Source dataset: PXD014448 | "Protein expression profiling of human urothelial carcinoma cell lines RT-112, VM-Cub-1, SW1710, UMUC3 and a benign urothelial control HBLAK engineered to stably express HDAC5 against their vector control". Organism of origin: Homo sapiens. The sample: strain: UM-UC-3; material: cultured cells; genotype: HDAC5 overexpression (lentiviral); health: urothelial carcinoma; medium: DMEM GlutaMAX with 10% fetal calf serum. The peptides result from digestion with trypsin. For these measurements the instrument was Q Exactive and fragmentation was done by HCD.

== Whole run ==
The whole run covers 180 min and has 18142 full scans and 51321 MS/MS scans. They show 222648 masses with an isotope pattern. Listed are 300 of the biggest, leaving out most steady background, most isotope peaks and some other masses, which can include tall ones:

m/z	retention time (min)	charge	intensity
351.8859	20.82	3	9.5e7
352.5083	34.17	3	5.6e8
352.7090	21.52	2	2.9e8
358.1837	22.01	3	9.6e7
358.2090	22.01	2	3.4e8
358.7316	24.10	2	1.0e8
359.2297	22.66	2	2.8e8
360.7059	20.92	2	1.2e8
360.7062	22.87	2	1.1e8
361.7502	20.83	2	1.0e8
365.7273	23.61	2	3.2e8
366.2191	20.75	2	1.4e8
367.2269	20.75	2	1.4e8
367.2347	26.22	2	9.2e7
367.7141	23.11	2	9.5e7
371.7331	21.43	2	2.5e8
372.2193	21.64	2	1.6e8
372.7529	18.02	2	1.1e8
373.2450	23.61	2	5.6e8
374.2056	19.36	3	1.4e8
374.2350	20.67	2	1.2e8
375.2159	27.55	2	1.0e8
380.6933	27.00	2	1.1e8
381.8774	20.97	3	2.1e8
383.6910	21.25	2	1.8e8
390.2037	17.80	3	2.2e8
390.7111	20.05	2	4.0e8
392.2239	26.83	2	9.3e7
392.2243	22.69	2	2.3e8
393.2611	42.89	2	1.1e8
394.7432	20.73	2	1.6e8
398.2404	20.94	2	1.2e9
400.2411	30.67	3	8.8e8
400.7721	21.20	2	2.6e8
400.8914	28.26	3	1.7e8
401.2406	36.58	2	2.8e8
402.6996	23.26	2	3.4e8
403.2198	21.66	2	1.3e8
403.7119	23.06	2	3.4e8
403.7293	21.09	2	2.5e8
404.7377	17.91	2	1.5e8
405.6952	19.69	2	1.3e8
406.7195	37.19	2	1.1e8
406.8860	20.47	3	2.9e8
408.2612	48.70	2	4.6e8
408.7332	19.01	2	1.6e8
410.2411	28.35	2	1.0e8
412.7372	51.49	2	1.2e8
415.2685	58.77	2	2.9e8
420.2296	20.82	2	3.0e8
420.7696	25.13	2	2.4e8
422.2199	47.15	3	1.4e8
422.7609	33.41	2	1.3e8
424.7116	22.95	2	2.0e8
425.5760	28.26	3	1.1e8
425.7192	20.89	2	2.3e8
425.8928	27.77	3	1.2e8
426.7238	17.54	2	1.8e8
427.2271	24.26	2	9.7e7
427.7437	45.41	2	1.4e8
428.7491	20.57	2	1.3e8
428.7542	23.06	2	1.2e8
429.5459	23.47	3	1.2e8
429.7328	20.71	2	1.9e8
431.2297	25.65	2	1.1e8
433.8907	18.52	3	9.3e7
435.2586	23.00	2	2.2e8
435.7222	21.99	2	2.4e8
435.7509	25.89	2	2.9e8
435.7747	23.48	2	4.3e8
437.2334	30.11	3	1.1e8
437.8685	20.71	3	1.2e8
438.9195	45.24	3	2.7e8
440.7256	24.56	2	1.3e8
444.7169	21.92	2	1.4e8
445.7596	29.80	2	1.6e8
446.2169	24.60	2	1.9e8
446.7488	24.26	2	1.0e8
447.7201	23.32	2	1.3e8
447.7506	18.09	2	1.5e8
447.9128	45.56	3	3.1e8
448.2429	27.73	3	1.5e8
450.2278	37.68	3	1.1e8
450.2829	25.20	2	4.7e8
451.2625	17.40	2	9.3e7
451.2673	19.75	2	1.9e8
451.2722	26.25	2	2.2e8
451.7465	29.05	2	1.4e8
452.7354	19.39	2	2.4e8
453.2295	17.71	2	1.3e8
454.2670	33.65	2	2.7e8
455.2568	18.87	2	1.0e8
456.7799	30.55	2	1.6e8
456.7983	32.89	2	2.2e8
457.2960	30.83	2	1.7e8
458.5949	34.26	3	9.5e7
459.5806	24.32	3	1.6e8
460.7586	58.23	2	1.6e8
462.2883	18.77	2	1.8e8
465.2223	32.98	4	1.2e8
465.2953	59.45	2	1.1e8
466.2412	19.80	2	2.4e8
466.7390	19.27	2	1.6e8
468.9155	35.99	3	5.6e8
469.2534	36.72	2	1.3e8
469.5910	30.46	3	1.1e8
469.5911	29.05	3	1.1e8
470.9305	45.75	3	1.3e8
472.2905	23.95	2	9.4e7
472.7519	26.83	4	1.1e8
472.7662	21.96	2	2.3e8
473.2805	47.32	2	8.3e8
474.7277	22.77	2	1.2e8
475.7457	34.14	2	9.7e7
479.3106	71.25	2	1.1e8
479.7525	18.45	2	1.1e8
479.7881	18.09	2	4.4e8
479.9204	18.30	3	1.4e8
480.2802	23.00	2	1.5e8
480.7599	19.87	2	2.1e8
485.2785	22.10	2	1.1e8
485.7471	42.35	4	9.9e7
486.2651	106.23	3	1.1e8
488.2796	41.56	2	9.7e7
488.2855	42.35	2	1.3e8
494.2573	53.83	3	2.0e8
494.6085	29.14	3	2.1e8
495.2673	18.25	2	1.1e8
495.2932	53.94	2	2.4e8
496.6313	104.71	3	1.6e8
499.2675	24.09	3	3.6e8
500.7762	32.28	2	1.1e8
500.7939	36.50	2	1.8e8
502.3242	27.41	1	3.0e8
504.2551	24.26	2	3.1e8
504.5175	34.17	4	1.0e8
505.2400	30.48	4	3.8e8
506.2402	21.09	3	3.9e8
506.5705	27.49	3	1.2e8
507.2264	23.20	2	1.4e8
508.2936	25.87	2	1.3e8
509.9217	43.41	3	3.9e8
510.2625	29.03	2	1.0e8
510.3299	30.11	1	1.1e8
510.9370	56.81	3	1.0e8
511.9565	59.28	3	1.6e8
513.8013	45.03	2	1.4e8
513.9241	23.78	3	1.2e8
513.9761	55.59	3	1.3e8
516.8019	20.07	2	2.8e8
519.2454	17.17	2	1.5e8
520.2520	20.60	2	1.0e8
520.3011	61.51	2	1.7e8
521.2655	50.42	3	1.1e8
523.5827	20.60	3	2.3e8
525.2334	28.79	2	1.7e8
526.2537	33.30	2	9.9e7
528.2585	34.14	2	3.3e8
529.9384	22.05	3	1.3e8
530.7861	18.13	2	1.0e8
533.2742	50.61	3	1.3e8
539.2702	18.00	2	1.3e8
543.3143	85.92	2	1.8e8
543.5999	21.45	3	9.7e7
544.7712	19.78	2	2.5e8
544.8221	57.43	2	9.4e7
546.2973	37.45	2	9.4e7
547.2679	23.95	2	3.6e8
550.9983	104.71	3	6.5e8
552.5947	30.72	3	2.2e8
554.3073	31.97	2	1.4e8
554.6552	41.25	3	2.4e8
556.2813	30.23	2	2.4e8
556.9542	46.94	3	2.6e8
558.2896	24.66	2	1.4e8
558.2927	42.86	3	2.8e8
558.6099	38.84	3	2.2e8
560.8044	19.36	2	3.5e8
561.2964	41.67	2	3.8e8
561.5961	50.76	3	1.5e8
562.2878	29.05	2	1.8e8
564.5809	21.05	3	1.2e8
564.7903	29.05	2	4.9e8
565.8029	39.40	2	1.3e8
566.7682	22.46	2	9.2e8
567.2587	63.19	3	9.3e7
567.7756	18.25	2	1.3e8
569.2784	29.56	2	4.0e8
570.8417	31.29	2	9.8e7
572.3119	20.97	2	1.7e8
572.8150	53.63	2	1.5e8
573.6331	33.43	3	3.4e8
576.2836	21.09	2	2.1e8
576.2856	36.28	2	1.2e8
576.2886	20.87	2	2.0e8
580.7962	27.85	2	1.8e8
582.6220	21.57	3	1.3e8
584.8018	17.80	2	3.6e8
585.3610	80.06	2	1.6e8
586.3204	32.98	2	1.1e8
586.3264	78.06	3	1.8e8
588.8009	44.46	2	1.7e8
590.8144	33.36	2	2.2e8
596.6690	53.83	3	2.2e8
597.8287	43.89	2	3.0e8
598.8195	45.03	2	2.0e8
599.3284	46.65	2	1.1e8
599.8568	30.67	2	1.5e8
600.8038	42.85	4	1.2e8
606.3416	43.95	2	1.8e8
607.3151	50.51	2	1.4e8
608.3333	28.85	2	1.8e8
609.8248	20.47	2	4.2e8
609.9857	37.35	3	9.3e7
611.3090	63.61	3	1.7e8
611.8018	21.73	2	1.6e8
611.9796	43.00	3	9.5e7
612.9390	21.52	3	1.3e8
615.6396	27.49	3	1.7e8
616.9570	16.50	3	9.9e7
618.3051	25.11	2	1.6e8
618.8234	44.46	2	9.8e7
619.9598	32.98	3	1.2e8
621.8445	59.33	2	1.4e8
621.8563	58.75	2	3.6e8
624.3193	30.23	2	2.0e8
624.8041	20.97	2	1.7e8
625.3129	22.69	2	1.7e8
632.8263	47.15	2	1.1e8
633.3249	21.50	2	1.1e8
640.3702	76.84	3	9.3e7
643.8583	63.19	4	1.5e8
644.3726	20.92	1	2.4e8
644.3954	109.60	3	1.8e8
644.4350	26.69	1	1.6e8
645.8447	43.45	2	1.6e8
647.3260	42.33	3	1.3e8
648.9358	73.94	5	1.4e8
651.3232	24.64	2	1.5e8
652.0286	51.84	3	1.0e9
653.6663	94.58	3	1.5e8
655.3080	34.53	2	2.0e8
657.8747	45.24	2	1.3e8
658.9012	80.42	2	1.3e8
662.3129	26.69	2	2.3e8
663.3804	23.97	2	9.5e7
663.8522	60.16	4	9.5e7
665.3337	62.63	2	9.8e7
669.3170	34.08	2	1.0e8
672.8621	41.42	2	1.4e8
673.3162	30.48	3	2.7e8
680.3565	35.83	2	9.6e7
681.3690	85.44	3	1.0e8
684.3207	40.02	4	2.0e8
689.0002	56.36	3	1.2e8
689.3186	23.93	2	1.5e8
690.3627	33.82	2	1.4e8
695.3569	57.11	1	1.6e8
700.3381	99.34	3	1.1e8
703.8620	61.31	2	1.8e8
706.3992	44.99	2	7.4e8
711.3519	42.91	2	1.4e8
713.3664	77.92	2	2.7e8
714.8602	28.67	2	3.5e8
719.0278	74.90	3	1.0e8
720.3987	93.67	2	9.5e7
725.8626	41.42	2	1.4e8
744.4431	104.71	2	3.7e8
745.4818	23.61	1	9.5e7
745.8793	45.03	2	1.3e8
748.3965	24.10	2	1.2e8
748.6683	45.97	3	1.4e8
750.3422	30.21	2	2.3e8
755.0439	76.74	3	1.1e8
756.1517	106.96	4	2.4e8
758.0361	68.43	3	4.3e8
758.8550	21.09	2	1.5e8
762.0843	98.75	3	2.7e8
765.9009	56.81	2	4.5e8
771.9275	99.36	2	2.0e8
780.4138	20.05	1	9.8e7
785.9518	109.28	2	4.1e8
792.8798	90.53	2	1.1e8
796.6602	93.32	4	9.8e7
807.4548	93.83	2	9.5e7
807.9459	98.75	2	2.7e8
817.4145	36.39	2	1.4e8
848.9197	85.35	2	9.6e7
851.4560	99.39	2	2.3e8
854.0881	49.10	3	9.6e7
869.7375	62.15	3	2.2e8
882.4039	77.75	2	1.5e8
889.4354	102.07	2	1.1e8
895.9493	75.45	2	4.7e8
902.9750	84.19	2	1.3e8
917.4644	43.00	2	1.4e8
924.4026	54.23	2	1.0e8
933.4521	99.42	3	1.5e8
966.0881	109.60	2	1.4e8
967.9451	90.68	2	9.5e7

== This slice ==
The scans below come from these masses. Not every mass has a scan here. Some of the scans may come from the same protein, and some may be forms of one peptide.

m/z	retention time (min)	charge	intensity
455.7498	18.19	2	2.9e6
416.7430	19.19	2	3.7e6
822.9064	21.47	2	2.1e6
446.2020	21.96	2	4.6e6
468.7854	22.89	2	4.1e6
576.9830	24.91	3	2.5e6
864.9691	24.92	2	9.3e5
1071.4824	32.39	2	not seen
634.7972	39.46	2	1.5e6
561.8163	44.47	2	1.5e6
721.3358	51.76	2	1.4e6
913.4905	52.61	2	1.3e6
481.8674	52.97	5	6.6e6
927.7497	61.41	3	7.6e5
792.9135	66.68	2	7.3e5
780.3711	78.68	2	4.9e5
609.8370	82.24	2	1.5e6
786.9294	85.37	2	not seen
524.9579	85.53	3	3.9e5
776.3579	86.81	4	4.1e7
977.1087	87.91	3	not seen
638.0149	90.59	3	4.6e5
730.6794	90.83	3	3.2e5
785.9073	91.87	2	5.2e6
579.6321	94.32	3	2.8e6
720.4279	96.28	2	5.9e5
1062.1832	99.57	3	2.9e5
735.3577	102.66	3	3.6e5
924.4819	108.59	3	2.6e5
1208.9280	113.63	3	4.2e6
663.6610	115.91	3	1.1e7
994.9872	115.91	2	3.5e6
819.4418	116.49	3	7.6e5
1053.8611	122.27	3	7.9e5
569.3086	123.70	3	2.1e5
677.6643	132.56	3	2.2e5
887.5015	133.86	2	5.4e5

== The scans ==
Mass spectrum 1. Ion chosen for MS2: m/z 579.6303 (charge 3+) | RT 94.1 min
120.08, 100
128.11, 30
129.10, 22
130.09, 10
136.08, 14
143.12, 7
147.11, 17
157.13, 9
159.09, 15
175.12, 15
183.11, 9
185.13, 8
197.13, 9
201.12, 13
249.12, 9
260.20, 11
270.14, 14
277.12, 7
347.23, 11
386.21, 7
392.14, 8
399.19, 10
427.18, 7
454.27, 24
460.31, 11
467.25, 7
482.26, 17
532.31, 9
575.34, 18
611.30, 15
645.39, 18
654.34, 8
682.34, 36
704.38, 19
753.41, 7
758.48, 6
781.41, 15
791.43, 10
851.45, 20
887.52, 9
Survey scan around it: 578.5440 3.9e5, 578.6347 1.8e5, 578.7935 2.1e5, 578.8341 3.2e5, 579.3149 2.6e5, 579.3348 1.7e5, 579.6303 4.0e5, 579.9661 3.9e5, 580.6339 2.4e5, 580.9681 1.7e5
Fragment ions:
147.11  y1
260.20  y2
347.23  y3
460.31  y4
575.34  y5
704.38  y6
851.45  y7
129.10  y1-H2O
130.09  y1-NH3
467.25  y8-NH3 2+
392.14  int(FED)
120.08  imm F
Best hit: [Carbamidomethyl]-ADMVIEAVFEDLSLK
Certainty: 0.55
Other candidates: none
Protein: Trifunctional enzyme subunit alpha, mitochondrial (HADHA, P40939), if the peptide is right

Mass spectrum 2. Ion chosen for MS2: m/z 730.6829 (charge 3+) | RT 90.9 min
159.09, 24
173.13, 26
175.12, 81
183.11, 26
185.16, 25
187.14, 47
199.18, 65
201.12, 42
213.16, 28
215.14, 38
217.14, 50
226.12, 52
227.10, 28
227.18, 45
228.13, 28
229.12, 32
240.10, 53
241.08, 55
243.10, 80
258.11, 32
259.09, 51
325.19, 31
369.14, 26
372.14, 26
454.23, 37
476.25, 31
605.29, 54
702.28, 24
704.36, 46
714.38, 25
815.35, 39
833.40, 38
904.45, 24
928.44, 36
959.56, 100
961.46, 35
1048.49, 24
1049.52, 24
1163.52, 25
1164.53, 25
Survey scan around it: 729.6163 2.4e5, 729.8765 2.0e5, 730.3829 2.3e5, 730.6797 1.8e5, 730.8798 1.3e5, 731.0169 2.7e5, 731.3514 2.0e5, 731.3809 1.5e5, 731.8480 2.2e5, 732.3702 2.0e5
Fragment ions:
175.12  y1
476.25  y4
605.29  y5
704.36  y6
833.40  y7
961.46  y9
1048.49  y10
1163.52  y11
702.28  b6
815.35  b7
928.44  b8
240.10  int(GAE-H2O)
258.11  int(GAE)
1164.53  y11 13C
Best hit: SPEC[Carbamidomethyl]LDLLVDSGAEVEATER
Certainty: 0.99
Other candidates: none
Protein: Nuclear factor NF-kappa-B p100 subunit (NFKB2, Q00653)

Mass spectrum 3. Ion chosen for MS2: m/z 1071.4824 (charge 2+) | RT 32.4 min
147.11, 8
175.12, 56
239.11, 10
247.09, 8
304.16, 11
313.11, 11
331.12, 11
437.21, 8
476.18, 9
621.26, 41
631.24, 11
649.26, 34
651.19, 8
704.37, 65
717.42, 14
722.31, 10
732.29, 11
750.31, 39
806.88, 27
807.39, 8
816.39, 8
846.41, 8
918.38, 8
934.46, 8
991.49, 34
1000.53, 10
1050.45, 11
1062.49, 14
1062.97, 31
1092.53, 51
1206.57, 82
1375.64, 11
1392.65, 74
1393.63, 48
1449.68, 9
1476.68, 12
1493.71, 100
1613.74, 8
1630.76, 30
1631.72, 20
Fragment ions:
175.12  y1
304.16  y2
704.37  y6
934.46  y8
991.49  y9
1092.53  y10
1206.57  y11
1392.65  y12
1493.71  y13
1630.76  y14
649.26  b6
750.31  b7
1050.45  b9
816.39  y7-NH3
1375.64  y12-NH3
1476.68  y13-NH3
1613.74  y14-NH3
806.88  y14-H2O 2+
331.12  b4-H2O
631.24  b6-H2O
732.29  b7-H2O
918.38  b8-H2O
621.26  a6
722.31  a7
1062.49  precursor-H2O 2+
1062.97  precursor-NH3 2+
239.11  int(HT)
Best hit: SSSSYHTWNTGTEGPFVER
Certainty: 0.99
Other candidates: none
Protein: Gem-associated protein 5 (GEMIN5, Q8TEQ6)

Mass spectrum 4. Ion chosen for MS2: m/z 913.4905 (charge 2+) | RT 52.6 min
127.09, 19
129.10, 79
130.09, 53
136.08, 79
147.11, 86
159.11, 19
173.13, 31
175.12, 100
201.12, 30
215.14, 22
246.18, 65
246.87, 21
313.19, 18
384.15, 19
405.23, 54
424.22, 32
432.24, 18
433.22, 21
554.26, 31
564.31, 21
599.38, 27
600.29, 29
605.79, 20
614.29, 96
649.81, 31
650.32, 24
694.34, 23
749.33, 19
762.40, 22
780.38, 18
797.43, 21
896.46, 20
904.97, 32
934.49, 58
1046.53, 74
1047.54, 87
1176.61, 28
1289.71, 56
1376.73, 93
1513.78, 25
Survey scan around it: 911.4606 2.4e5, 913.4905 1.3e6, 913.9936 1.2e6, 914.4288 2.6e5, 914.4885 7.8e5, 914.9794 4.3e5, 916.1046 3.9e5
Fragment ions:
175.12  y1
797.43  y6
934.49  y7
1176.61  y9
1289.71  y10
1376.73  y11
1513.78  y12
313.19  b3
433.22  b4-NH3
904.97  precursor-NH3 2+
136.08  imm Y
Best hit: QALHSLELHYQAFLR
Certainty: 0.99
Other candidates: none
Protein: Plectin (PLEC, Q15149)

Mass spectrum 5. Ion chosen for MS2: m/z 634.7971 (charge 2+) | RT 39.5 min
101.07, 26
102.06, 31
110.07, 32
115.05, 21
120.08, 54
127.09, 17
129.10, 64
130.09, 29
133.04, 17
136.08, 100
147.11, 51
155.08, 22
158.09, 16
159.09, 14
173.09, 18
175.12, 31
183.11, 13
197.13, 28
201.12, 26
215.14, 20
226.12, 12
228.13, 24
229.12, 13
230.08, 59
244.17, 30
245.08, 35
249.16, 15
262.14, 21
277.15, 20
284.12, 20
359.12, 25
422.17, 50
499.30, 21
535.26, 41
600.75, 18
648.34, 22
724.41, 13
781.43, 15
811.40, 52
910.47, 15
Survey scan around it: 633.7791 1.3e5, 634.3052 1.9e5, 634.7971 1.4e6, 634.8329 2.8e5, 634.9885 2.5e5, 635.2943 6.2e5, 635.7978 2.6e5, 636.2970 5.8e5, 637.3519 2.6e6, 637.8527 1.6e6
Fragment ions:
147.11  y1
262.14  y2
422.17  y3
535.26  y4
648.34  y5
811.40  y6
910.47  y7
115.05  b2
230.08  b3
359.12  b4
129.10  y1-H2O
130.09  y1-NH3
201.12  int(EV-CO)
229.12  int(EV)
245.08  int(DE)
249.16  int(YL-CO)
277.15  int(YL)
102.06  imm E
133.04  imm C(cam)
136.08  imm Y
Best hit: GGDEVYLLC[Carbamidomethyl]DK
Certainty: 0.99
Other candidates: none
Protein: Nuclear factor NF-kappa-B p100 subunit (NFKB2, Q00653)

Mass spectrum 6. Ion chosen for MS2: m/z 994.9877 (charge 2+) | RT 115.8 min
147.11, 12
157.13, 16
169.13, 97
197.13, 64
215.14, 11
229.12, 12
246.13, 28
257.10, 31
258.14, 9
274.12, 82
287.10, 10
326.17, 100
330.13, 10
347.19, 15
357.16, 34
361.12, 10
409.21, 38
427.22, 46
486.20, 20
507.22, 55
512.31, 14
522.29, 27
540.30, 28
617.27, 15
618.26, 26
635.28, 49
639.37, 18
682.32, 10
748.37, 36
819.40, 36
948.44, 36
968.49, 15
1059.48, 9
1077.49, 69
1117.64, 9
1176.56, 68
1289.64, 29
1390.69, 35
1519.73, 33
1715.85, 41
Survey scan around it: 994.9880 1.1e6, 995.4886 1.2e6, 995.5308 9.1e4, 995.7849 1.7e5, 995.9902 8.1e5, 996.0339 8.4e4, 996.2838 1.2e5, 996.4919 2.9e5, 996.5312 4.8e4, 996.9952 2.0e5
Fragment ions:
147.11  y1
347.19  y3
507.22  y4
635.28  y5
748.37  y6
819.40  y7
948.44  y8
1077.49  y9
1176.56  y10
1289.64  y11
1390.69  y12
1519.73  y13
1715.85  y15
274.12  b2
258.14  y2-H2O
617.27  y5-H2O
618.26  y5-NH3
1059.48  y9-H2O
682.32  b6-H2O
246.13  a2
169.13  int(PV-CO)
197.13  int(PV)
215.14  int(TL)
229.12  int(VE)
326.17  int(PVE)
330.13  int(EEA)
357.16  int(C[Carbamidomethyl]PV)
361.12  int(C[Carbamidomethyl]AE)
427.22  int(PVET)
486.20  int(C[Carbamidomethyl]PVE)
540.30  int(PVETL)
639.37  int(PVETLV)
Best hit: IC[Carbamidomethyl]PVETLVEEAIQC[Carbamidomethyl]AEK
Certainty: 0.99
Other candidates: none
Protein: Enoyl-CoA hydratase, mitochondrial (ECHS1, P30084)

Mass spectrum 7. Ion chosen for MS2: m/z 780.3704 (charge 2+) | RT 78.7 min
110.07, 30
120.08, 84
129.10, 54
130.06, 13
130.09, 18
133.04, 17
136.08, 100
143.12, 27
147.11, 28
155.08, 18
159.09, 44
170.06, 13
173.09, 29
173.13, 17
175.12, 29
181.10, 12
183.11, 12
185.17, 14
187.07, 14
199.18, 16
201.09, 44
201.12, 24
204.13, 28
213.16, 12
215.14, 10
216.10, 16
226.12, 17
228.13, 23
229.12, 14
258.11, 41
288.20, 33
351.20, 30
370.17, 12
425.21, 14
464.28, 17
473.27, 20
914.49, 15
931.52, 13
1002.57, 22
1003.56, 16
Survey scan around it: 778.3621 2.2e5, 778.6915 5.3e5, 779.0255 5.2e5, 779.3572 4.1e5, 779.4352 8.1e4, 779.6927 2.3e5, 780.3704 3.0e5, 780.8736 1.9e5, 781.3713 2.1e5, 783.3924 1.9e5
Fragment ions:
147.11  y1
204.13  y2
351.20  y3
464.28  y4
914.49  y8
201.09  b2
258.11  b3
129.10  y1-H2O
130.09  y1-NH3
173.09  a2
173.13  int(TV-CO)
183.11  int(TV-H2O)
185.17  int(VL-CO)
187.07  int(EG)
201.12  int(TV)
213.16  int(VL)
229.12  int(LD)
120.08  imm F
133.04  imm C(cam)
136.08  imm Y
Best hit: AEGLDC[Carbamidomethyl]SYTVLFGK
Certainty: 0.90
Other candidates: none
Protein: DNA oxidative demethylase ALKBH2 (ALKBH2, Q6NS38)

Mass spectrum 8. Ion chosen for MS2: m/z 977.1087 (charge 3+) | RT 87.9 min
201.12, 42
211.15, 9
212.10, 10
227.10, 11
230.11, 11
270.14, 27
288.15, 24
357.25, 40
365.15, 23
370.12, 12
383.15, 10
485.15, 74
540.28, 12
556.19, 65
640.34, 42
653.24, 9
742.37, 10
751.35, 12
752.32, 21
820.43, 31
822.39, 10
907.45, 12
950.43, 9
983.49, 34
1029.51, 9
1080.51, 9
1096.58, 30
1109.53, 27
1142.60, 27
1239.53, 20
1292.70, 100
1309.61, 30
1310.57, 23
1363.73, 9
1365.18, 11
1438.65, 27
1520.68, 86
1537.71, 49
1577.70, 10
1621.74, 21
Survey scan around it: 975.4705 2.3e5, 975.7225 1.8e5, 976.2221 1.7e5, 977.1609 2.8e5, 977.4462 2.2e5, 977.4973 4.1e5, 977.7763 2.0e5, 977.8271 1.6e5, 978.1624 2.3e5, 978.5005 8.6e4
Fragment ions:
822.39  y7
950.43  y8
1239.53  y10
1310.57  y11
1520.68  y13
1621.74  y14
230.11  b2
751.35  b6
752.32  y13-NH3 2+
212.10  b2-H2O
Best hit: QTC[Carbamidomethyl]TLFFSWHTPLAC[Carbamidomethyl]EQATEC[Carbamidomethyl]SVR
Certainty: 0.90
Other candidates: none
Protein: Cation-independent mannose-6-phosphate receptor (IGF2R, P11717)

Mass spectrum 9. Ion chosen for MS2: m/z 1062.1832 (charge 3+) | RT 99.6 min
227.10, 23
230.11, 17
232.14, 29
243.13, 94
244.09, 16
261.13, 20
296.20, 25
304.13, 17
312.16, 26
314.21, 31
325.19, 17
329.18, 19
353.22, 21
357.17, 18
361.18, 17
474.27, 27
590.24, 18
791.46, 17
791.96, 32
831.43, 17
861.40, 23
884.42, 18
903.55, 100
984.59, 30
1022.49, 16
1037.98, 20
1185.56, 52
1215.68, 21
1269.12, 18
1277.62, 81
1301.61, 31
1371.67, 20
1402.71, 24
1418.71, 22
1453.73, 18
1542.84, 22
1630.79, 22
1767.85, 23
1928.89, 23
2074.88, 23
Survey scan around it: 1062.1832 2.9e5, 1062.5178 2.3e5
Fragment ions:
232.14  y2
361.18  y3
474.27  y4
984.59  y9
1630.79  y14
1767.85  y15
884.42  y15 2+
1037.98  y17 2+
1185.56  y20 2+
1277.62  y22 2+
1371.67  y24 2+
314.21  b3
1269.12  y22-NH3 2+
296.20  b3-H2O
Best hit: SLLESTPSPVVFC[Carbamidomethyl]HNDC[Carbamidomethyl]QEGNILLLEGR
Certainty: 0.90
Other candidates: none
Protein: Choline kinase alpha (CHKA, P35790)

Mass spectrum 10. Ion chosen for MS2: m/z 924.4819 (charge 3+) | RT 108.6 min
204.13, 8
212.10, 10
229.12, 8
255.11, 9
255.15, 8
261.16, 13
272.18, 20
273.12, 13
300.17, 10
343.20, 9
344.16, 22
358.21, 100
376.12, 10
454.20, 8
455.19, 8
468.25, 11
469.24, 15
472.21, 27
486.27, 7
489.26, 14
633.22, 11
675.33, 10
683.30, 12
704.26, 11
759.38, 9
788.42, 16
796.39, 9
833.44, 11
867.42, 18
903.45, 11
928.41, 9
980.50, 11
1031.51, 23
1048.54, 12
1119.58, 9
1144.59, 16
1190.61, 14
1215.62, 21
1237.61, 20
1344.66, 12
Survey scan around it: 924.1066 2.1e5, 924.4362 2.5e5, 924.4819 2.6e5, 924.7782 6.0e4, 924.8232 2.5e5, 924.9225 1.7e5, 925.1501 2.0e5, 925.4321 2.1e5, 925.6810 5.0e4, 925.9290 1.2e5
Fragment ions: nothing assigned
Best hit: no confident match

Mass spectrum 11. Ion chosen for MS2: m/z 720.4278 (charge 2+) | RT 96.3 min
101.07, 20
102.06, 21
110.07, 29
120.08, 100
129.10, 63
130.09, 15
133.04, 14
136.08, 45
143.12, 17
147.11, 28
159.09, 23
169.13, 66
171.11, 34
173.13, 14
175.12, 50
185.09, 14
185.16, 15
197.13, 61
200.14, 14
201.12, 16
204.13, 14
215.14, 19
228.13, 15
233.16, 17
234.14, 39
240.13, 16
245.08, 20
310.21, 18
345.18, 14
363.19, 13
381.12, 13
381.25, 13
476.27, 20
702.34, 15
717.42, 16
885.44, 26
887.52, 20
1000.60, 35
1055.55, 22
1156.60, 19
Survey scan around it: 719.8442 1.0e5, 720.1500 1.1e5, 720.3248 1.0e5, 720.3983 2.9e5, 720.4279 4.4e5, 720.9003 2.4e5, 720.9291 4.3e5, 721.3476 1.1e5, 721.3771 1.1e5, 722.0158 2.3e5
Fragment ions:
147.11  y1
204.13  y2
717.42  y7
887.52  y9
1000.60  y10
129.10  y1-H2O
130.09  y1-NH3
102.06  imm E
Best hit: SGVPVLAVSLALEGK
Certainty: 0.90
Other candidates: none
Protein: Programmed cell death protein 4 (PDCD4, Q53EL6)

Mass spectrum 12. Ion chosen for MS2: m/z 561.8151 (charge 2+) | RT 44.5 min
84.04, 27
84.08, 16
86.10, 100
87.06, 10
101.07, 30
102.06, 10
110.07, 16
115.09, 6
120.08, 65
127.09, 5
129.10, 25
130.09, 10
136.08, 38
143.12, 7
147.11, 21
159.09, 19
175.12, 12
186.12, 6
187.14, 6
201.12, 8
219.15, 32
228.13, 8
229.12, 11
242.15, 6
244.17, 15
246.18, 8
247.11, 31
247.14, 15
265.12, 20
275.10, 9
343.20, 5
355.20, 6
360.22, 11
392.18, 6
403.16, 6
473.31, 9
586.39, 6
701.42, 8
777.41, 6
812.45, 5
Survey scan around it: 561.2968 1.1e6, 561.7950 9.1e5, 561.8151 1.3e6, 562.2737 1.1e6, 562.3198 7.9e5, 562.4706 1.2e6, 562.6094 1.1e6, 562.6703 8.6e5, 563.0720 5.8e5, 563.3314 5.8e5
Fragment ions:
147.11  y1
244.17  y2
777.41  y6
247.14  b2
129.10  y1-H2O
130.09  y1-NH3
355.20  y3-NH3
219.15  a2
201.12  int(VE-CO)
229.12  int(VE)
242.15  int(IQ)
392.18  int(VEY)
84.04  imm E-H2O
84.08  imm K-NH3
86.10  imm L/I
101.07  imm Q
102.06  imm E
120.08  imm F
136.08  imm Y
Best hit: VFVEYIQPK
Certainty: 0.99
Other candidates: none
Protein: Ubiquitin conjugation factor E4 A (UBE4A, Q14139)
Likely co-fragmented peptide: EYQDLLNVK (2+), giving y2 246.18, y3 360.22, y4 473.31, y5 586.39, y6 701.42

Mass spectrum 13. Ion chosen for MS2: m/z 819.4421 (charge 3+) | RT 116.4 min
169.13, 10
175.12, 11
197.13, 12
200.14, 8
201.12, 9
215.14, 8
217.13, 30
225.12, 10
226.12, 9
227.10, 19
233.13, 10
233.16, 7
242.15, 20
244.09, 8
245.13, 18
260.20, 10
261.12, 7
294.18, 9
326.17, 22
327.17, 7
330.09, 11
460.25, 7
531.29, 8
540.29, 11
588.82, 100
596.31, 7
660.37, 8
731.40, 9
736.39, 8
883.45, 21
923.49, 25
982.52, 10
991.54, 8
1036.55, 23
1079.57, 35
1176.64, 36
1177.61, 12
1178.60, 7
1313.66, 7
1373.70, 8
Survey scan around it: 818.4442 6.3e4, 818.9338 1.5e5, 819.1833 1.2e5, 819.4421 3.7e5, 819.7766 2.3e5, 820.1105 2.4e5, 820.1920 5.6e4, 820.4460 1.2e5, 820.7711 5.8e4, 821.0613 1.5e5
Fragment ions:
736.39  y8
883.45  y9
982.52  y10
1079.57  y11
540.29  y11 2+
1176.64  y12
588.82  y12 2+
923.49  b9
1036.55  b10
531.29  y11-H2O 2+
169.13  int(PV-CO)
197.13  int(PV)
217.13  int(PF-CO)
226.12  int(PQ)
245.13  int(PF)
294.18  int(PPV)
326.17  int(PLD)
327.17  int(PQT)
Best hit: LPQTPLDTGIPFPPVFSTSSAGVK
Certainty: 0.85
Other candidates: none
Protein: Lysine-specific demethylase 3B (KDM3B, Q7LBC6)

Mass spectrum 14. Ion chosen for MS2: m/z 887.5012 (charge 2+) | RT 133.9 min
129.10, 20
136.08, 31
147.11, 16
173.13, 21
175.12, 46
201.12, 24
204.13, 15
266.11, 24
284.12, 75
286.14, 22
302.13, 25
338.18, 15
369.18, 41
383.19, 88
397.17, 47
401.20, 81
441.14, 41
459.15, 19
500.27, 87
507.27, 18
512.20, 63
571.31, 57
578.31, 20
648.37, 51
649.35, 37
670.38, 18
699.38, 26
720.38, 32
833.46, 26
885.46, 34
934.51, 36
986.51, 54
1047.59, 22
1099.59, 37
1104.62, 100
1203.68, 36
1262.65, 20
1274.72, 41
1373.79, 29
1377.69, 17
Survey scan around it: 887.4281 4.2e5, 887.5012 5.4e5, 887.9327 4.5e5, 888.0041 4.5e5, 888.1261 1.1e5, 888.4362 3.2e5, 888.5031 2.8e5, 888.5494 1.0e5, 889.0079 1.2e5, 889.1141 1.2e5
Fragment ions:
175.12  y1
507.27  y5
578.31  y6
720.38  y8
833.46  y9
934.51  y10
1047.59  y11
1104.62  y12
1203.68  y13
1274.72  y14
1373.79  y15
302.13  b3
401.20  b4
500.27  b5
571.31  b6
670.38  b7
284.12  b3-H2O
383.19  b4-H2O
173.13  int(TV-CO)
201.12  int(TV)
Best hit: [Acetyl]-ASTVVAVGLTIAAAGFAGR
Certainty: 0.99
Other candidates: none
Protein: Mitochondrial import inner membrane translocase subunit TIM14 (DNAJC19, Q96DA6)

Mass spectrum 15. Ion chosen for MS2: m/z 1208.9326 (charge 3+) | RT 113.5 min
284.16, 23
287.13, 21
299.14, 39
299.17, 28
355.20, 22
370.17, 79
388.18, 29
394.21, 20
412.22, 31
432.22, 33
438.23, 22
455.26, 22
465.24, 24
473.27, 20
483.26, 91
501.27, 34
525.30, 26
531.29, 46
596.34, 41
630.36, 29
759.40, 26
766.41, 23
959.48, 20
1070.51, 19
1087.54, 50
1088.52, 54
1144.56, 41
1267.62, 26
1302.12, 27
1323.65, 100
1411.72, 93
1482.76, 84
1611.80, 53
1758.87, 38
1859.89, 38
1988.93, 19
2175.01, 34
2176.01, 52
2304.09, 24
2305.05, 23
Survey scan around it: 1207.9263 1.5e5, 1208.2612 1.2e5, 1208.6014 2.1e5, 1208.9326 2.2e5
Fragment ions:
1144.56  y17 2+
Best hit: IAASEKFTNFNLFYMDFAFHEIIQEWQKR via the M+1 peak
Certainty: 0.25
Other candidates: LPSGAVFVIANSC[Carbamidomethyl]VEMNKAATSHFNIRVM[Oxidation]EC[Carbamidomethyl]R, 0.20

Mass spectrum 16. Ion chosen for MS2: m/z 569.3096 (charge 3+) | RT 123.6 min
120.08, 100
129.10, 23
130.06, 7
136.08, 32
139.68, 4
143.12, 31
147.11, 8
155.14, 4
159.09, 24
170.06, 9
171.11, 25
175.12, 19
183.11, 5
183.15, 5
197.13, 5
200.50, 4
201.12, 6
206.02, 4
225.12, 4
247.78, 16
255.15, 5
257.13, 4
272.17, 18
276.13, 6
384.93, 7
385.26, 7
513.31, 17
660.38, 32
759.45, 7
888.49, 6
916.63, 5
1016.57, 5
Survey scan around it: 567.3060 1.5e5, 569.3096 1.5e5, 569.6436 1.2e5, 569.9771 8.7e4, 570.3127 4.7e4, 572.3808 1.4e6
Fragment ions:
175.12  y1
272.17  y2
385.26  y3
513.31  y4
660.38  y5
759.45  y6
888.49  y7
171.11  b2
255.15  y2-NH3
143.12  a2
276.13  int(FQ)
120.08  imm F
159.09  imm W
Best hit: GLFSVWQEVFQLPR
Certainty: 0.99
Other candidates: none
Protein: Chromosome transmission fidelity protein 18 homolog (CHTF18, Q8WVB6)

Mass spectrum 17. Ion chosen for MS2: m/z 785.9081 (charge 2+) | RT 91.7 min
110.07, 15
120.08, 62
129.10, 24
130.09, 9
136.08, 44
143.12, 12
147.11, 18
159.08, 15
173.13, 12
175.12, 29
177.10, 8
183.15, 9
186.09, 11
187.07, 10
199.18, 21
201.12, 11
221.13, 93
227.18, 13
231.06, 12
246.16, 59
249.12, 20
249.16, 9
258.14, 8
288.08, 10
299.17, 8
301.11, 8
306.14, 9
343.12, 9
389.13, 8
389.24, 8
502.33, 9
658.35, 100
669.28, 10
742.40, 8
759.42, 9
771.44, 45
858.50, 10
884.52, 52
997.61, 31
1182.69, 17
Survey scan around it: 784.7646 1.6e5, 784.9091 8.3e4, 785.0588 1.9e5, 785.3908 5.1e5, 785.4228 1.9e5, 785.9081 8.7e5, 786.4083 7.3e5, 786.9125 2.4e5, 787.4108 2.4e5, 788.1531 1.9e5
Fragment ions:
175.12  y1
246.16  y2
658.35  y6
771.44  y7
884.52  y8
997.61  y9
1182.69  y11
231.06  b2
288.08  b3
389.13  b4
669.28  b7-H2O
159.08  int(GT)
173.13  int(LS-CO)
186.09  int(GQ)
187.07  int(DA)
199.18  int(LL-CO)
201.12  int(LS)
227.18  int(LL)
299.17  int(GQL)
Best hit: DDGTGQLLLPLSDAR
Certainty: 0.99
Other candidates: none
Protein: Plectin (PLEC, Q15149)

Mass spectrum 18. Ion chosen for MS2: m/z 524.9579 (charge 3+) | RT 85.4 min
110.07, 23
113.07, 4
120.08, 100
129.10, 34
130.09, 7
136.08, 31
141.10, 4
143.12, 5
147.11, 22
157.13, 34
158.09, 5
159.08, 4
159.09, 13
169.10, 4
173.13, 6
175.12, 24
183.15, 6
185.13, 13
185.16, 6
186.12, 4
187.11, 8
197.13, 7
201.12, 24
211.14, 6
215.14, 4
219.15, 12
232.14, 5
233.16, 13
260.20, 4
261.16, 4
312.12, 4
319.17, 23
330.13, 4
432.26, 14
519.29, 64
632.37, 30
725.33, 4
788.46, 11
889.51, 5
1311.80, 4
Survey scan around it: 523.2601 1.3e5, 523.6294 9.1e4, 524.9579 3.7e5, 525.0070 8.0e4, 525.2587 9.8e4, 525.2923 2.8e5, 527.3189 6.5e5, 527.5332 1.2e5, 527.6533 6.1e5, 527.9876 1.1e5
Fragment ions:
175.12  y1
232.14  y2
319.17  y3
432.26  y4
519.29  y5
632.37  y6
788.46  y8
889.51  y9
185.13  b2
158.09  y1-NH3
157.13  a2
312.12  int(EEA-H2O)
330.13  int(EEA)
Best hit: ALEEAAVTGVLSLSGR
Certainty: 0.99
Other candidates: none
Protein: DISP complex protein LRCH3 (LRCH3, Q96II8)

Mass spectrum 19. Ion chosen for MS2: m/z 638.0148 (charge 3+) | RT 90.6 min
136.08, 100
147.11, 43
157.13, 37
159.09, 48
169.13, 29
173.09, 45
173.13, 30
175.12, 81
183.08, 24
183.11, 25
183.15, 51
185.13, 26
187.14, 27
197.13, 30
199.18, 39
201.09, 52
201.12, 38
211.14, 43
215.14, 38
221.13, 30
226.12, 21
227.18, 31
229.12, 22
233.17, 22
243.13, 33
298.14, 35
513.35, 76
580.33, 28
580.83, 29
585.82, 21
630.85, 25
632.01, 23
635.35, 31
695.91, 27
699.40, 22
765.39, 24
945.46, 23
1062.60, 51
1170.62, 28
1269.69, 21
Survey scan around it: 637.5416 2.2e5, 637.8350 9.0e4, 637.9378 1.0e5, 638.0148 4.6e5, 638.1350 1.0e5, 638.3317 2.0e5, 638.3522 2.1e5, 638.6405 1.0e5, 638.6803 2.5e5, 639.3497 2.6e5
Fragment ions:
175.12  y1
1269.69  y10
635.35  y10 2+
699.40  y11 2+
201.09  b2
183.08  b2-H2O
173.09  a2
632.01  precursor-H2O 3+
Best hit: EALSNKVDELAH[Carbamidomethyl]FLLR
Certainty: 0.35
Other candidates: none
Protein: Melanoma-associated antigen 4 (MAGEA4, P43358), if the peptide is right

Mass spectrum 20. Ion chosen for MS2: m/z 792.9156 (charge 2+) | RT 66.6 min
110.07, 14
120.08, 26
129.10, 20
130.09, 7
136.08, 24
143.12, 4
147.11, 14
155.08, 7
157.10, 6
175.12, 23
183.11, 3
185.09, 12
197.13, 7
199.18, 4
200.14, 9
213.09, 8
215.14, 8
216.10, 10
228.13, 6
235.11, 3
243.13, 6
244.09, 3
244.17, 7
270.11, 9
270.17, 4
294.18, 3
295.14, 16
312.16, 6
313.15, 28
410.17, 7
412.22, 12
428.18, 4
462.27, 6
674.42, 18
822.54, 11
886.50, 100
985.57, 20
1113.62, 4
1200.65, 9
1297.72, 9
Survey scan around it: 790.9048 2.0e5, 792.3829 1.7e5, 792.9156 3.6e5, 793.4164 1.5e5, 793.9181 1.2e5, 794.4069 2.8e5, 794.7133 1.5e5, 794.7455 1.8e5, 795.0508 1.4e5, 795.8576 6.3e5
Fragment ions:
175.12  y1
462.27  y4
674.42  y6
886.50  y8
985.57  y9
1113.62  y10
1200.65  y11
1297.72  y12
155.08  b2-H2O
270.11  b3-H2O
157.10  int(PS-CO)
185.09  int(PS)
197.13  int(VP)
200.14  int(QV-CO)
213.09  int(DP)
216.10  int(SQ)
228.13  int(QV)
295.14  int(PSQ-H2O)
312.16  int(VPD)
313.15  int(PSQ)
412.22  int(PSQV)
428.18  int(DPSQ)
Best hit: ATDPSQVPDVISSIR
Certainty: 0.99
Other candidates: none
Protein: TBC1 domain family member 4 (TBC1D4, O60343)

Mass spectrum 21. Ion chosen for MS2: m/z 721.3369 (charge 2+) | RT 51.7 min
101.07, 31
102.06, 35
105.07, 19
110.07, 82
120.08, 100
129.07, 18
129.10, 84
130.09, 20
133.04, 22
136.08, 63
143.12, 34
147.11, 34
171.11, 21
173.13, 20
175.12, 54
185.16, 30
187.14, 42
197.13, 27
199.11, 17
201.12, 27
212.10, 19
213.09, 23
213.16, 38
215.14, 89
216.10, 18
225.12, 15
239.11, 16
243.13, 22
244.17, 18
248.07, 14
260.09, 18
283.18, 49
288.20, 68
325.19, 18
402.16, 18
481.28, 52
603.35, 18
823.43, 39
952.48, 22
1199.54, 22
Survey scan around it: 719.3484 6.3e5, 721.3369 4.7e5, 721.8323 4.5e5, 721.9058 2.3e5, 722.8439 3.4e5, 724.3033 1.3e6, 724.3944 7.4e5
Fragment ions:
175.12  y1
288.20  y2
603.35  y5
823.43  y7
952.48  y8
1199.54  y10
243.13  b2
225.12  b2-H2O
102.06  a1
215.14  a2
133.04  imm C(cam)
136.08  imm Y
Best hit: ELSC[Carbamidomethyl]EGYSIDLR
Certainty: 0.99
Other candidates: none
Protein: Adhesion G protein-coupled receptor L2 (ADGRL2, O95490)

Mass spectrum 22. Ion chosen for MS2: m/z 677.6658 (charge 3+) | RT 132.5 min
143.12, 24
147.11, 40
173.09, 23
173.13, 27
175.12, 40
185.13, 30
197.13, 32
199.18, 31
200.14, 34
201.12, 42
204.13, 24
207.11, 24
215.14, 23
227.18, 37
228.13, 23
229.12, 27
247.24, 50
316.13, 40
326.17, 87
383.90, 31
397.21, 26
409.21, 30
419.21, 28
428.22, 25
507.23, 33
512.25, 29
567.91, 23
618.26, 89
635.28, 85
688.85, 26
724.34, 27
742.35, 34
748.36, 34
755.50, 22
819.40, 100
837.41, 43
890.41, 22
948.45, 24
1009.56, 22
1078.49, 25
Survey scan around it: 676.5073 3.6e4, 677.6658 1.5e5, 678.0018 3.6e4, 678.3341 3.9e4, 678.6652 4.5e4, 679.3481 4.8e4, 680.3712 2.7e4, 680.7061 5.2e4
Against scan 6, the neutral mass is about 42.01 Da heavier. Shared peaks include that scan's y1, y4, y5, y6, y7 and y8. Shifted by that mass: that scan's b2 to 316.13.
Fragment ions:
147.11  y1
507.23  y4
635.28  y5
748.36  y6
819.40  y7
948.45  y8
316.13  b2
512.25  b4
742.35  b6
618.26  y5-NH3
724.34  b6-H2O
837.41  b7-H2O
185.13  int(AI)
197.13  int(PV)
201.12  int(VE-CO)
215.14  int(TL)
229.12  int(VE)
326.17  int(PVE)
Best hit: [Acetyl]-IC[Carbamidomethyl]PVETLVEEAIQC[Carbamidomethyl]AEK
Certainty: 0.90
Other candidates: none
Protein: Enoyl-CoA hydratase, mitochondrial (ECHS1, P30084)

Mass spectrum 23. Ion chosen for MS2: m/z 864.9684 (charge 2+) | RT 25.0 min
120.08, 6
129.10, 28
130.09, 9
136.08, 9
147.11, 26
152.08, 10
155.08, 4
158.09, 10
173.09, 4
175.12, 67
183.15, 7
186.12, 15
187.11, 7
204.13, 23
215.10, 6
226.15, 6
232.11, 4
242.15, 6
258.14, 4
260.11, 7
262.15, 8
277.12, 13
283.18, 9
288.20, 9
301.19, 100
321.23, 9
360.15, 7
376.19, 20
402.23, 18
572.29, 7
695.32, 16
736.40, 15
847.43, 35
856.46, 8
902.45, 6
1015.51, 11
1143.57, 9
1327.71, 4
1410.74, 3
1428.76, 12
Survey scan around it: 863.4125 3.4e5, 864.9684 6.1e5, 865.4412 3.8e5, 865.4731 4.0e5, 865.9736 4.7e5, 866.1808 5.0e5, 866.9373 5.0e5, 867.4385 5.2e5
Fragment ions:
147.11  y1
204.13  y2
301.19  y3
402.23  y4
226.15  b2
902.45  b8
1015.51  b9
1143.57  b10
572.29  b10 2+
1327.71  b12
1428.76  b13
129.10  y1-H2O
130.09  y1-NH3
186.12  y2-H2O
187.11  y2-NH3
283.18  y3-H2O
321.23  b3-H2O
1410.74  b13-H2O
856.46  precursor-NH3 2+
155.08  int(PG)
173.09  int(AT)
242.15  int(IQ)
Best hit: KPLTSNC[Carbamidomethyl]TIQIATPGK
Certainty: 0.99
Other candidates: none
Protein: WD repeat-containing protein 43 (WDR43, Q15061)

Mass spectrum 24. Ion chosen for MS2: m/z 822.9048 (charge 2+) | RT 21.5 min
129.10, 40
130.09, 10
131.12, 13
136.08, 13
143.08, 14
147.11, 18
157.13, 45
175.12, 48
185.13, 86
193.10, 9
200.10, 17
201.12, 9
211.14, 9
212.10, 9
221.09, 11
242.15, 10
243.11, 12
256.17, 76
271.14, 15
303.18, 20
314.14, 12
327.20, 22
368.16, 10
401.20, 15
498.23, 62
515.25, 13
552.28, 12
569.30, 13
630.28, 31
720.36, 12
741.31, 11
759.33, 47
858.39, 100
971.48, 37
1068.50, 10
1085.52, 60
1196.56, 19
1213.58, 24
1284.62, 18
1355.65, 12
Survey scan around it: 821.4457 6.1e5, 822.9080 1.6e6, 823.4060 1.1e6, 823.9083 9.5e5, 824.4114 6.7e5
Fragment ions: nothing assigned
Best hit: unknown

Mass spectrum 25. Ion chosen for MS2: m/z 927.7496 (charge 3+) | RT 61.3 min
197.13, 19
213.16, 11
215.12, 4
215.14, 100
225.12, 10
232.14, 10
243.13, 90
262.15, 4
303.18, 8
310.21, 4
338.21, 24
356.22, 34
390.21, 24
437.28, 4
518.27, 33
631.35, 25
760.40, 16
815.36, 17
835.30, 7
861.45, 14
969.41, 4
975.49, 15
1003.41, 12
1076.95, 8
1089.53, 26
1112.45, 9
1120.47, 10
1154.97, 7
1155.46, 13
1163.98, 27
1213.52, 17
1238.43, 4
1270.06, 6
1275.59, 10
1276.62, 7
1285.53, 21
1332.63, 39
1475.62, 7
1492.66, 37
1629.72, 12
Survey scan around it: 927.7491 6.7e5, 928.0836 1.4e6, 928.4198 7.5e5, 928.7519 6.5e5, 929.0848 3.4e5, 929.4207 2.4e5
Fragment ions:
232.14  y2
303.18  y3
390.21  y4
518.27  y5
631.35  y6
760.40  y7
861.45  y8
975.49  y9
1089.53  y10
1275.59  y11
1332.63  y12
1492.66  y13
1629.72  y14
815.36  y14 2+
1003.41  y17 2+
1076.95  y18 2+
1120.47  y19 2+
1163.98  y20 2+
1213.52  y21 2+
1270.06  y22 2+
243.13  b2
356.22  b3
1475.62  y13-NH3
1154.97  y20-H2O 2+
1155.46  y20-NH3 2+
225.12  b2-H2O
338.21  b3-H2O
437.28  b4-H2O
215.14  a2
213.16  int(IV)
Best hit: EIIVSSFSC[Carbamidomethyl]EHC[Carbamidomethyl]GWNNTEIQSAGR
Certainty: 0.99
Other candidates: none
Protein: Zinc finger protein ZPR1 (ZPR1, O75312)

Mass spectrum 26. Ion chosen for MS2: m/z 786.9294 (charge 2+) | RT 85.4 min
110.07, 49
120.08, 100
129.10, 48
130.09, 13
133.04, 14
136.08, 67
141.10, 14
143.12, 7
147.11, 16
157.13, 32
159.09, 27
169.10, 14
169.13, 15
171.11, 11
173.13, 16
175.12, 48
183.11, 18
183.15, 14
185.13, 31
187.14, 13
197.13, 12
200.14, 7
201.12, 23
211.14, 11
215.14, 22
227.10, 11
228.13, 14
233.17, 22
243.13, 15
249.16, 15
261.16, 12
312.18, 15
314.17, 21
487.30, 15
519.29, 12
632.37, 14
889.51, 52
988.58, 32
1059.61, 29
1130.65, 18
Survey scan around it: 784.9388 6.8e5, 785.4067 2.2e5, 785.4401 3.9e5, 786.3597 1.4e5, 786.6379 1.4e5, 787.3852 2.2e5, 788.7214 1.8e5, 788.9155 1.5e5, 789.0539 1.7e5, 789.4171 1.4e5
Same neutral mass as scan 18, at another charge and at about the same time. The peaks in common include scan 18's b2, y1, y5, y6 and y9.
Fragment ions:
175.12  y1
519.29  y5
632.37  y6
889.51  y9
988.58  y10
1059.61  y11
1130.65  y12
185.13  b2
314.17  b3
157.13  a2
Best hit: ALEEAAVTGVLSLSGR
Certainty: 0.90
Other candidates: none
Protein: DISP complex protein LRCH3 (LRCH3, Q96II8)

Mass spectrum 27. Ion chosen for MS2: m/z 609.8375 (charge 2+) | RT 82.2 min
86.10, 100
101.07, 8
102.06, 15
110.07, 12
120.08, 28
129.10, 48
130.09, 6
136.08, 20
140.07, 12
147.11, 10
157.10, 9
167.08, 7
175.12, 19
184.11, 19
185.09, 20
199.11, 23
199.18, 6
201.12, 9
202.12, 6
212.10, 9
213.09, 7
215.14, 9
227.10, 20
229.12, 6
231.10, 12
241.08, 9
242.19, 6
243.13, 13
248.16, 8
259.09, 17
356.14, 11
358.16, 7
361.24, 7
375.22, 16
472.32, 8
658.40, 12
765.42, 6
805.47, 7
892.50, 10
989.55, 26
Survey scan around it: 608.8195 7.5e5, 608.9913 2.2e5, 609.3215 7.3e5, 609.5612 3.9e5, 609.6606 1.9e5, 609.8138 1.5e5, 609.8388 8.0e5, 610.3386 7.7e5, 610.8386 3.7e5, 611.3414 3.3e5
Fragment ions:
175.12  y1
472.32  y4
658.40  y5
805.47  y6
892.50  y7
989.55  y8
212.10  b2-H2O
213.09  b2-NH3
101.07  a1
202.12  a2
86.10  imm L/I
120.08  imm F
Best hit: QTPSFWILAR
Certainty: 0.99
Other candidates: none
Protein: NEDD8-activating enzyme E1 regulatory subunit (NAE1, Q13564)

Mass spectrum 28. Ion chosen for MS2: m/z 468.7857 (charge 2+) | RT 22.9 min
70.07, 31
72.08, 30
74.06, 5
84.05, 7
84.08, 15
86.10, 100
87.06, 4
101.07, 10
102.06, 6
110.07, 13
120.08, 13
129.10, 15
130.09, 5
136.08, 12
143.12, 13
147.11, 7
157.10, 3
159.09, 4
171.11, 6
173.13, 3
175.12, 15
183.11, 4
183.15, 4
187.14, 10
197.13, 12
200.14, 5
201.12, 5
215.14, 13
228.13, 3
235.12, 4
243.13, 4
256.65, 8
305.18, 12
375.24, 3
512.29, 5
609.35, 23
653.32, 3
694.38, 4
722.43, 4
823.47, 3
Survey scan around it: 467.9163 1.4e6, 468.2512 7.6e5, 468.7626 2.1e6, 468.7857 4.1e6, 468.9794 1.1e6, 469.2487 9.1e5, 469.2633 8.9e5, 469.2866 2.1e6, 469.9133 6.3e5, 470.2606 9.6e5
Fragment ions:
175.12  y1
375.24  y3
512.29  y4
256.65  y4 2+
609.35  y5
305.18  y5 2+
722.43  y6
215.14  b2
197.13  b2-H2O
187.14  a2
173.13  int(SI-CO)
183.11  int(SI-H2O)
201.12  int(SI)
235.12  int(PH)
70.07  imm P
74.06  imm T
86.10  imm L/I
110.07  imm H
Best hit: LTLPHSIR
Certainty: 0.99
Other candidates: none
Protein: Ribosomal L1 domain-containing protein 1 (RSL1D1, O76021)

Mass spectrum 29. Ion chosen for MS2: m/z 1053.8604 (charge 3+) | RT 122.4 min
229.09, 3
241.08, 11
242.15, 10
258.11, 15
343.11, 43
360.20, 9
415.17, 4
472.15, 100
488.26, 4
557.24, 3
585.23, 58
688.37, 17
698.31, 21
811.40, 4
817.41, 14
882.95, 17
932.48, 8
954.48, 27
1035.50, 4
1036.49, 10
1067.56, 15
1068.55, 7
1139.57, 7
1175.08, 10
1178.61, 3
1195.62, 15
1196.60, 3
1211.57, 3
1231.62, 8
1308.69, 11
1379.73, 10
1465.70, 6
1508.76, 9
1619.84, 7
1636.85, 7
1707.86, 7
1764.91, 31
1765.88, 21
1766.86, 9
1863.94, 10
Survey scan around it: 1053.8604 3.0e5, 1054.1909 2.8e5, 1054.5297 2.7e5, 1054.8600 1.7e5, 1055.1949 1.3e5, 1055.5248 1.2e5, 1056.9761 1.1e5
Fragment ions:
360.20  y3
488.26  y4
688.37  y6
817.41  y7
954.48  y8
1067.56  y9
1195.62  y10
1308.69  y11
1379.73  y12
1508.76  y13
1636.85  y14
1707.86  y15
1764.91  y16
882.95  y16 2+
1863.94  y17
932.48  y17 2+
1139.57  y20 2+
1175.08  y21 2+
1231.62  y22 2+
343.11  b3
472.15  b4
585.23  b5
698.31  b6
811.40  b7
1178.61  y10-NH3
557.24  a5
229.09  int(NN)
242.15  int(LQ)
258.11  int(QE)
Best hit: C[Pyro-carbamidomethyl]AQELLLANNWVGAQEALQLHESLQGQR
Certainty: 0.70
Other candidates: none
Protein: Gem-associated protein 5 (GEMIN5, Q8TEQ6), if the peptide is right

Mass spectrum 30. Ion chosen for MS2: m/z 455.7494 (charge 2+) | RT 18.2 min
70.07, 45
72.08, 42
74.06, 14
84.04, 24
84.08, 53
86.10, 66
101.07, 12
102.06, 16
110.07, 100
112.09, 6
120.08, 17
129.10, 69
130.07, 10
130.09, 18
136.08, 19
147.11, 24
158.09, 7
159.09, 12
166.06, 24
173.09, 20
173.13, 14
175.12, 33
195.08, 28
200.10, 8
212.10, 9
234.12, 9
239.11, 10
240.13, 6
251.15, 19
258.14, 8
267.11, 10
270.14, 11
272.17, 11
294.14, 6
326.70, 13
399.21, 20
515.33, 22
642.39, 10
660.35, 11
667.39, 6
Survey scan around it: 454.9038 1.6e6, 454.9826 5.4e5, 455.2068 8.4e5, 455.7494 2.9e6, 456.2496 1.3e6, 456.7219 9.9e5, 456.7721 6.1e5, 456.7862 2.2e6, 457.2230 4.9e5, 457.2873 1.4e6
Fragment ions:
147.11  y1
660.35  y5
399.21  y6 2+
251.15  b2
129.10  y1-H2O
130.09  y1-NH3
258.14  y2-NH3
84.04  imm Q-NH3
84.08  imm K-NH3
86.10  imm L/I
101.07  imm Q
110.07  imm H
159.09  imm W
Best hit: IHAQWQK
Certainty: 0.98
Other candidates: none
Protein: Hydroxymethylglutaryl-CoA synthase, cytoplasmic (HMGCS1, Q01581)

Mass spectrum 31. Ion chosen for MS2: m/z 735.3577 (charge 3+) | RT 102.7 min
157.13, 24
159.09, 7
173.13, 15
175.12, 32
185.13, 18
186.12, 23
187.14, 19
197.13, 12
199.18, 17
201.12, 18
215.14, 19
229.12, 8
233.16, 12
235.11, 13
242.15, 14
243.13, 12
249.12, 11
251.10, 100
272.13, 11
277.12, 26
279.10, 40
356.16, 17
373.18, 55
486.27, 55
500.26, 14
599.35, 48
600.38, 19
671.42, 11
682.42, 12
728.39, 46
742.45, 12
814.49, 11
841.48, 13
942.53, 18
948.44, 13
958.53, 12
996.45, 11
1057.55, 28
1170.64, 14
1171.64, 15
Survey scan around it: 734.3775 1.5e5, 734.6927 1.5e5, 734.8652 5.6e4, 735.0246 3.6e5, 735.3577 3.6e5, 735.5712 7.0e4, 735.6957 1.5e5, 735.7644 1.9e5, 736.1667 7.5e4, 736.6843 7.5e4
Fragment ions:
175.12  y1
500.26  y4
996.45  y8
948.44  b8
Best hit: [Gln->pyro-Glu]-QQILHSEEFLSFFDHSTR
Certainty: 0.60
Other candidates: none
Protein: Cytoplasmic dynein 1 intermediate chain 2 (DYNC1I2, Q13409), if the peptide is right

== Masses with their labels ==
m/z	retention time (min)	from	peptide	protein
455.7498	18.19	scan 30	IHAQWQK	HMGCS1
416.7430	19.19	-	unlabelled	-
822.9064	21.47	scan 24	unlabelled	-
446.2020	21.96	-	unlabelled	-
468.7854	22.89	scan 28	LTLPHSIR	RSL1D1
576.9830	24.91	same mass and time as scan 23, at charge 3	KPLTSNC[Carbamidomethyl]TIQIATPGK	WDR43
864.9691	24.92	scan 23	KPLTSNC[Carbamidomethyl]TIQIATPGK	WDR43
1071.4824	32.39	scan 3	SSSSYHTWNTGTEGPFVER	GEMIN5
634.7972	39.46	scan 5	GGDEVYLLC[Carbamidomethyl]DK	NFKB2
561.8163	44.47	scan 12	VFVEYIQPK	UBE4A
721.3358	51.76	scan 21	ELSC[Carbamidomethyl]EGYSIDLR	ADGRL2
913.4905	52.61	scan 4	QALHSLELHYQAFLR	PLEC
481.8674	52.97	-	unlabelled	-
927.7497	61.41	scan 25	EIIVSSFSC[Carbamidomethyl]EHC[Carbamidomethyl]GWNNTEIQSAGR	ZPR1
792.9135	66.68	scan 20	ATDPSQVPDVISSIR	TBC1D4
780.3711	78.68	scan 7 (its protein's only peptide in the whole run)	AEGLDC[Carbamidomethyl]SYTVLFGK	ALKBH2 (rests on one peptide)
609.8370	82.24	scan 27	QTPSFWILAR	NAE1
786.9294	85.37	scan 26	ALEEAAVTGVLSLSGR	LRCH3
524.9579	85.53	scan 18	ALEEAAVTGVLSLSGR	LRCH3
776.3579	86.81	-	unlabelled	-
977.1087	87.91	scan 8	QTC[Carbamidomethyl]TLFFSWHTPLAC[Carbamidomethyl]EQATEC[Carbamidomethyl]SVR	IGF2R
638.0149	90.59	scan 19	EALSNKVDELAH[Carbamidomethyl]FLLR (only a guess)	MAGEA4, if the peptide is right
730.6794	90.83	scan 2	SPEC[Carbamidomethyl]LDLLVDSGAEVEATER	NFKB2
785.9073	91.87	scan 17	DDGTGQLLLPLSDAR	PLEC
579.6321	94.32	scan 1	[Carbamidomethyl]-ADMVIEAVFEDLSLK (uncertain)	HADHA, if the peptide is right
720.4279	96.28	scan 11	SGVPVLAVSLALEGK	PDCD4
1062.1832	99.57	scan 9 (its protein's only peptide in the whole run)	SLLESTPSPVVFC[Carbamidomethyl]HNDC[Carbamidomethyl]QEGNILLLEGR	CHKA (rests on one peptide)
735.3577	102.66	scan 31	[Gln->pyro-Glu]-QQILHSEEFLSFFDHSTR (uncertain)	DYNC1I2, if the peptide is right
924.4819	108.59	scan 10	unlabelled	-
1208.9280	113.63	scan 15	IAASEKFTNFNLFYMDFAFHEIIQEWQKR via the M+1 peak (only a guess)	-
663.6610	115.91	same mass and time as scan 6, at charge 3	IC[Carbamidomethyl]PVETLVEEAIQC[Carbamidomethyl]AEK	ECHS1
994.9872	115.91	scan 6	IC[Carbamidomethyl]PVETLVEEAIQC[Carbamidomethyl]AEK	ECHS1
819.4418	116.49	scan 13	LPQTPLDTGIPFPPVFSTSSAGVK	KDM3B
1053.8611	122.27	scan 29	C[Pyro-carbamidomethyl]AQELLLANNWVGAQEALQLHESLQGQR (uncertain)	GEMIN5, if the peptide is right
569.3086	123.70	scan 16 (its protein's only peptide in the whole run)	GLFSVWQEVFQLPR	CHTF18 (rests on one peptide)
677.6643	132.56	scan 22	[Acetyl]-IC[Carbamidomethyl]PVETLVEEAIQC[Carbamidomethyl]AEK	ECHS1
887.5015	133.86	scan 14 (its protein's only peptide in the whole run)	[Acetyl]-ASTVVAVGLTIAAAGFAGR	DNAJC19 (rests on one peptide)

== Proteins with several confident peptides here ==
- Scans 2 and 5: 2 peptides of Nuclear factor NF-kappa-B p100 subunit (NFKB2, Q00653). These scans cover residues 242-252 and 612-631 of its 900 residues.
- Scans 4 and 17: 2 peptides of Plectin (PLEC, Q15149). These scans cover residues 1061-1075 and 4004-4018 of its 4684 residues.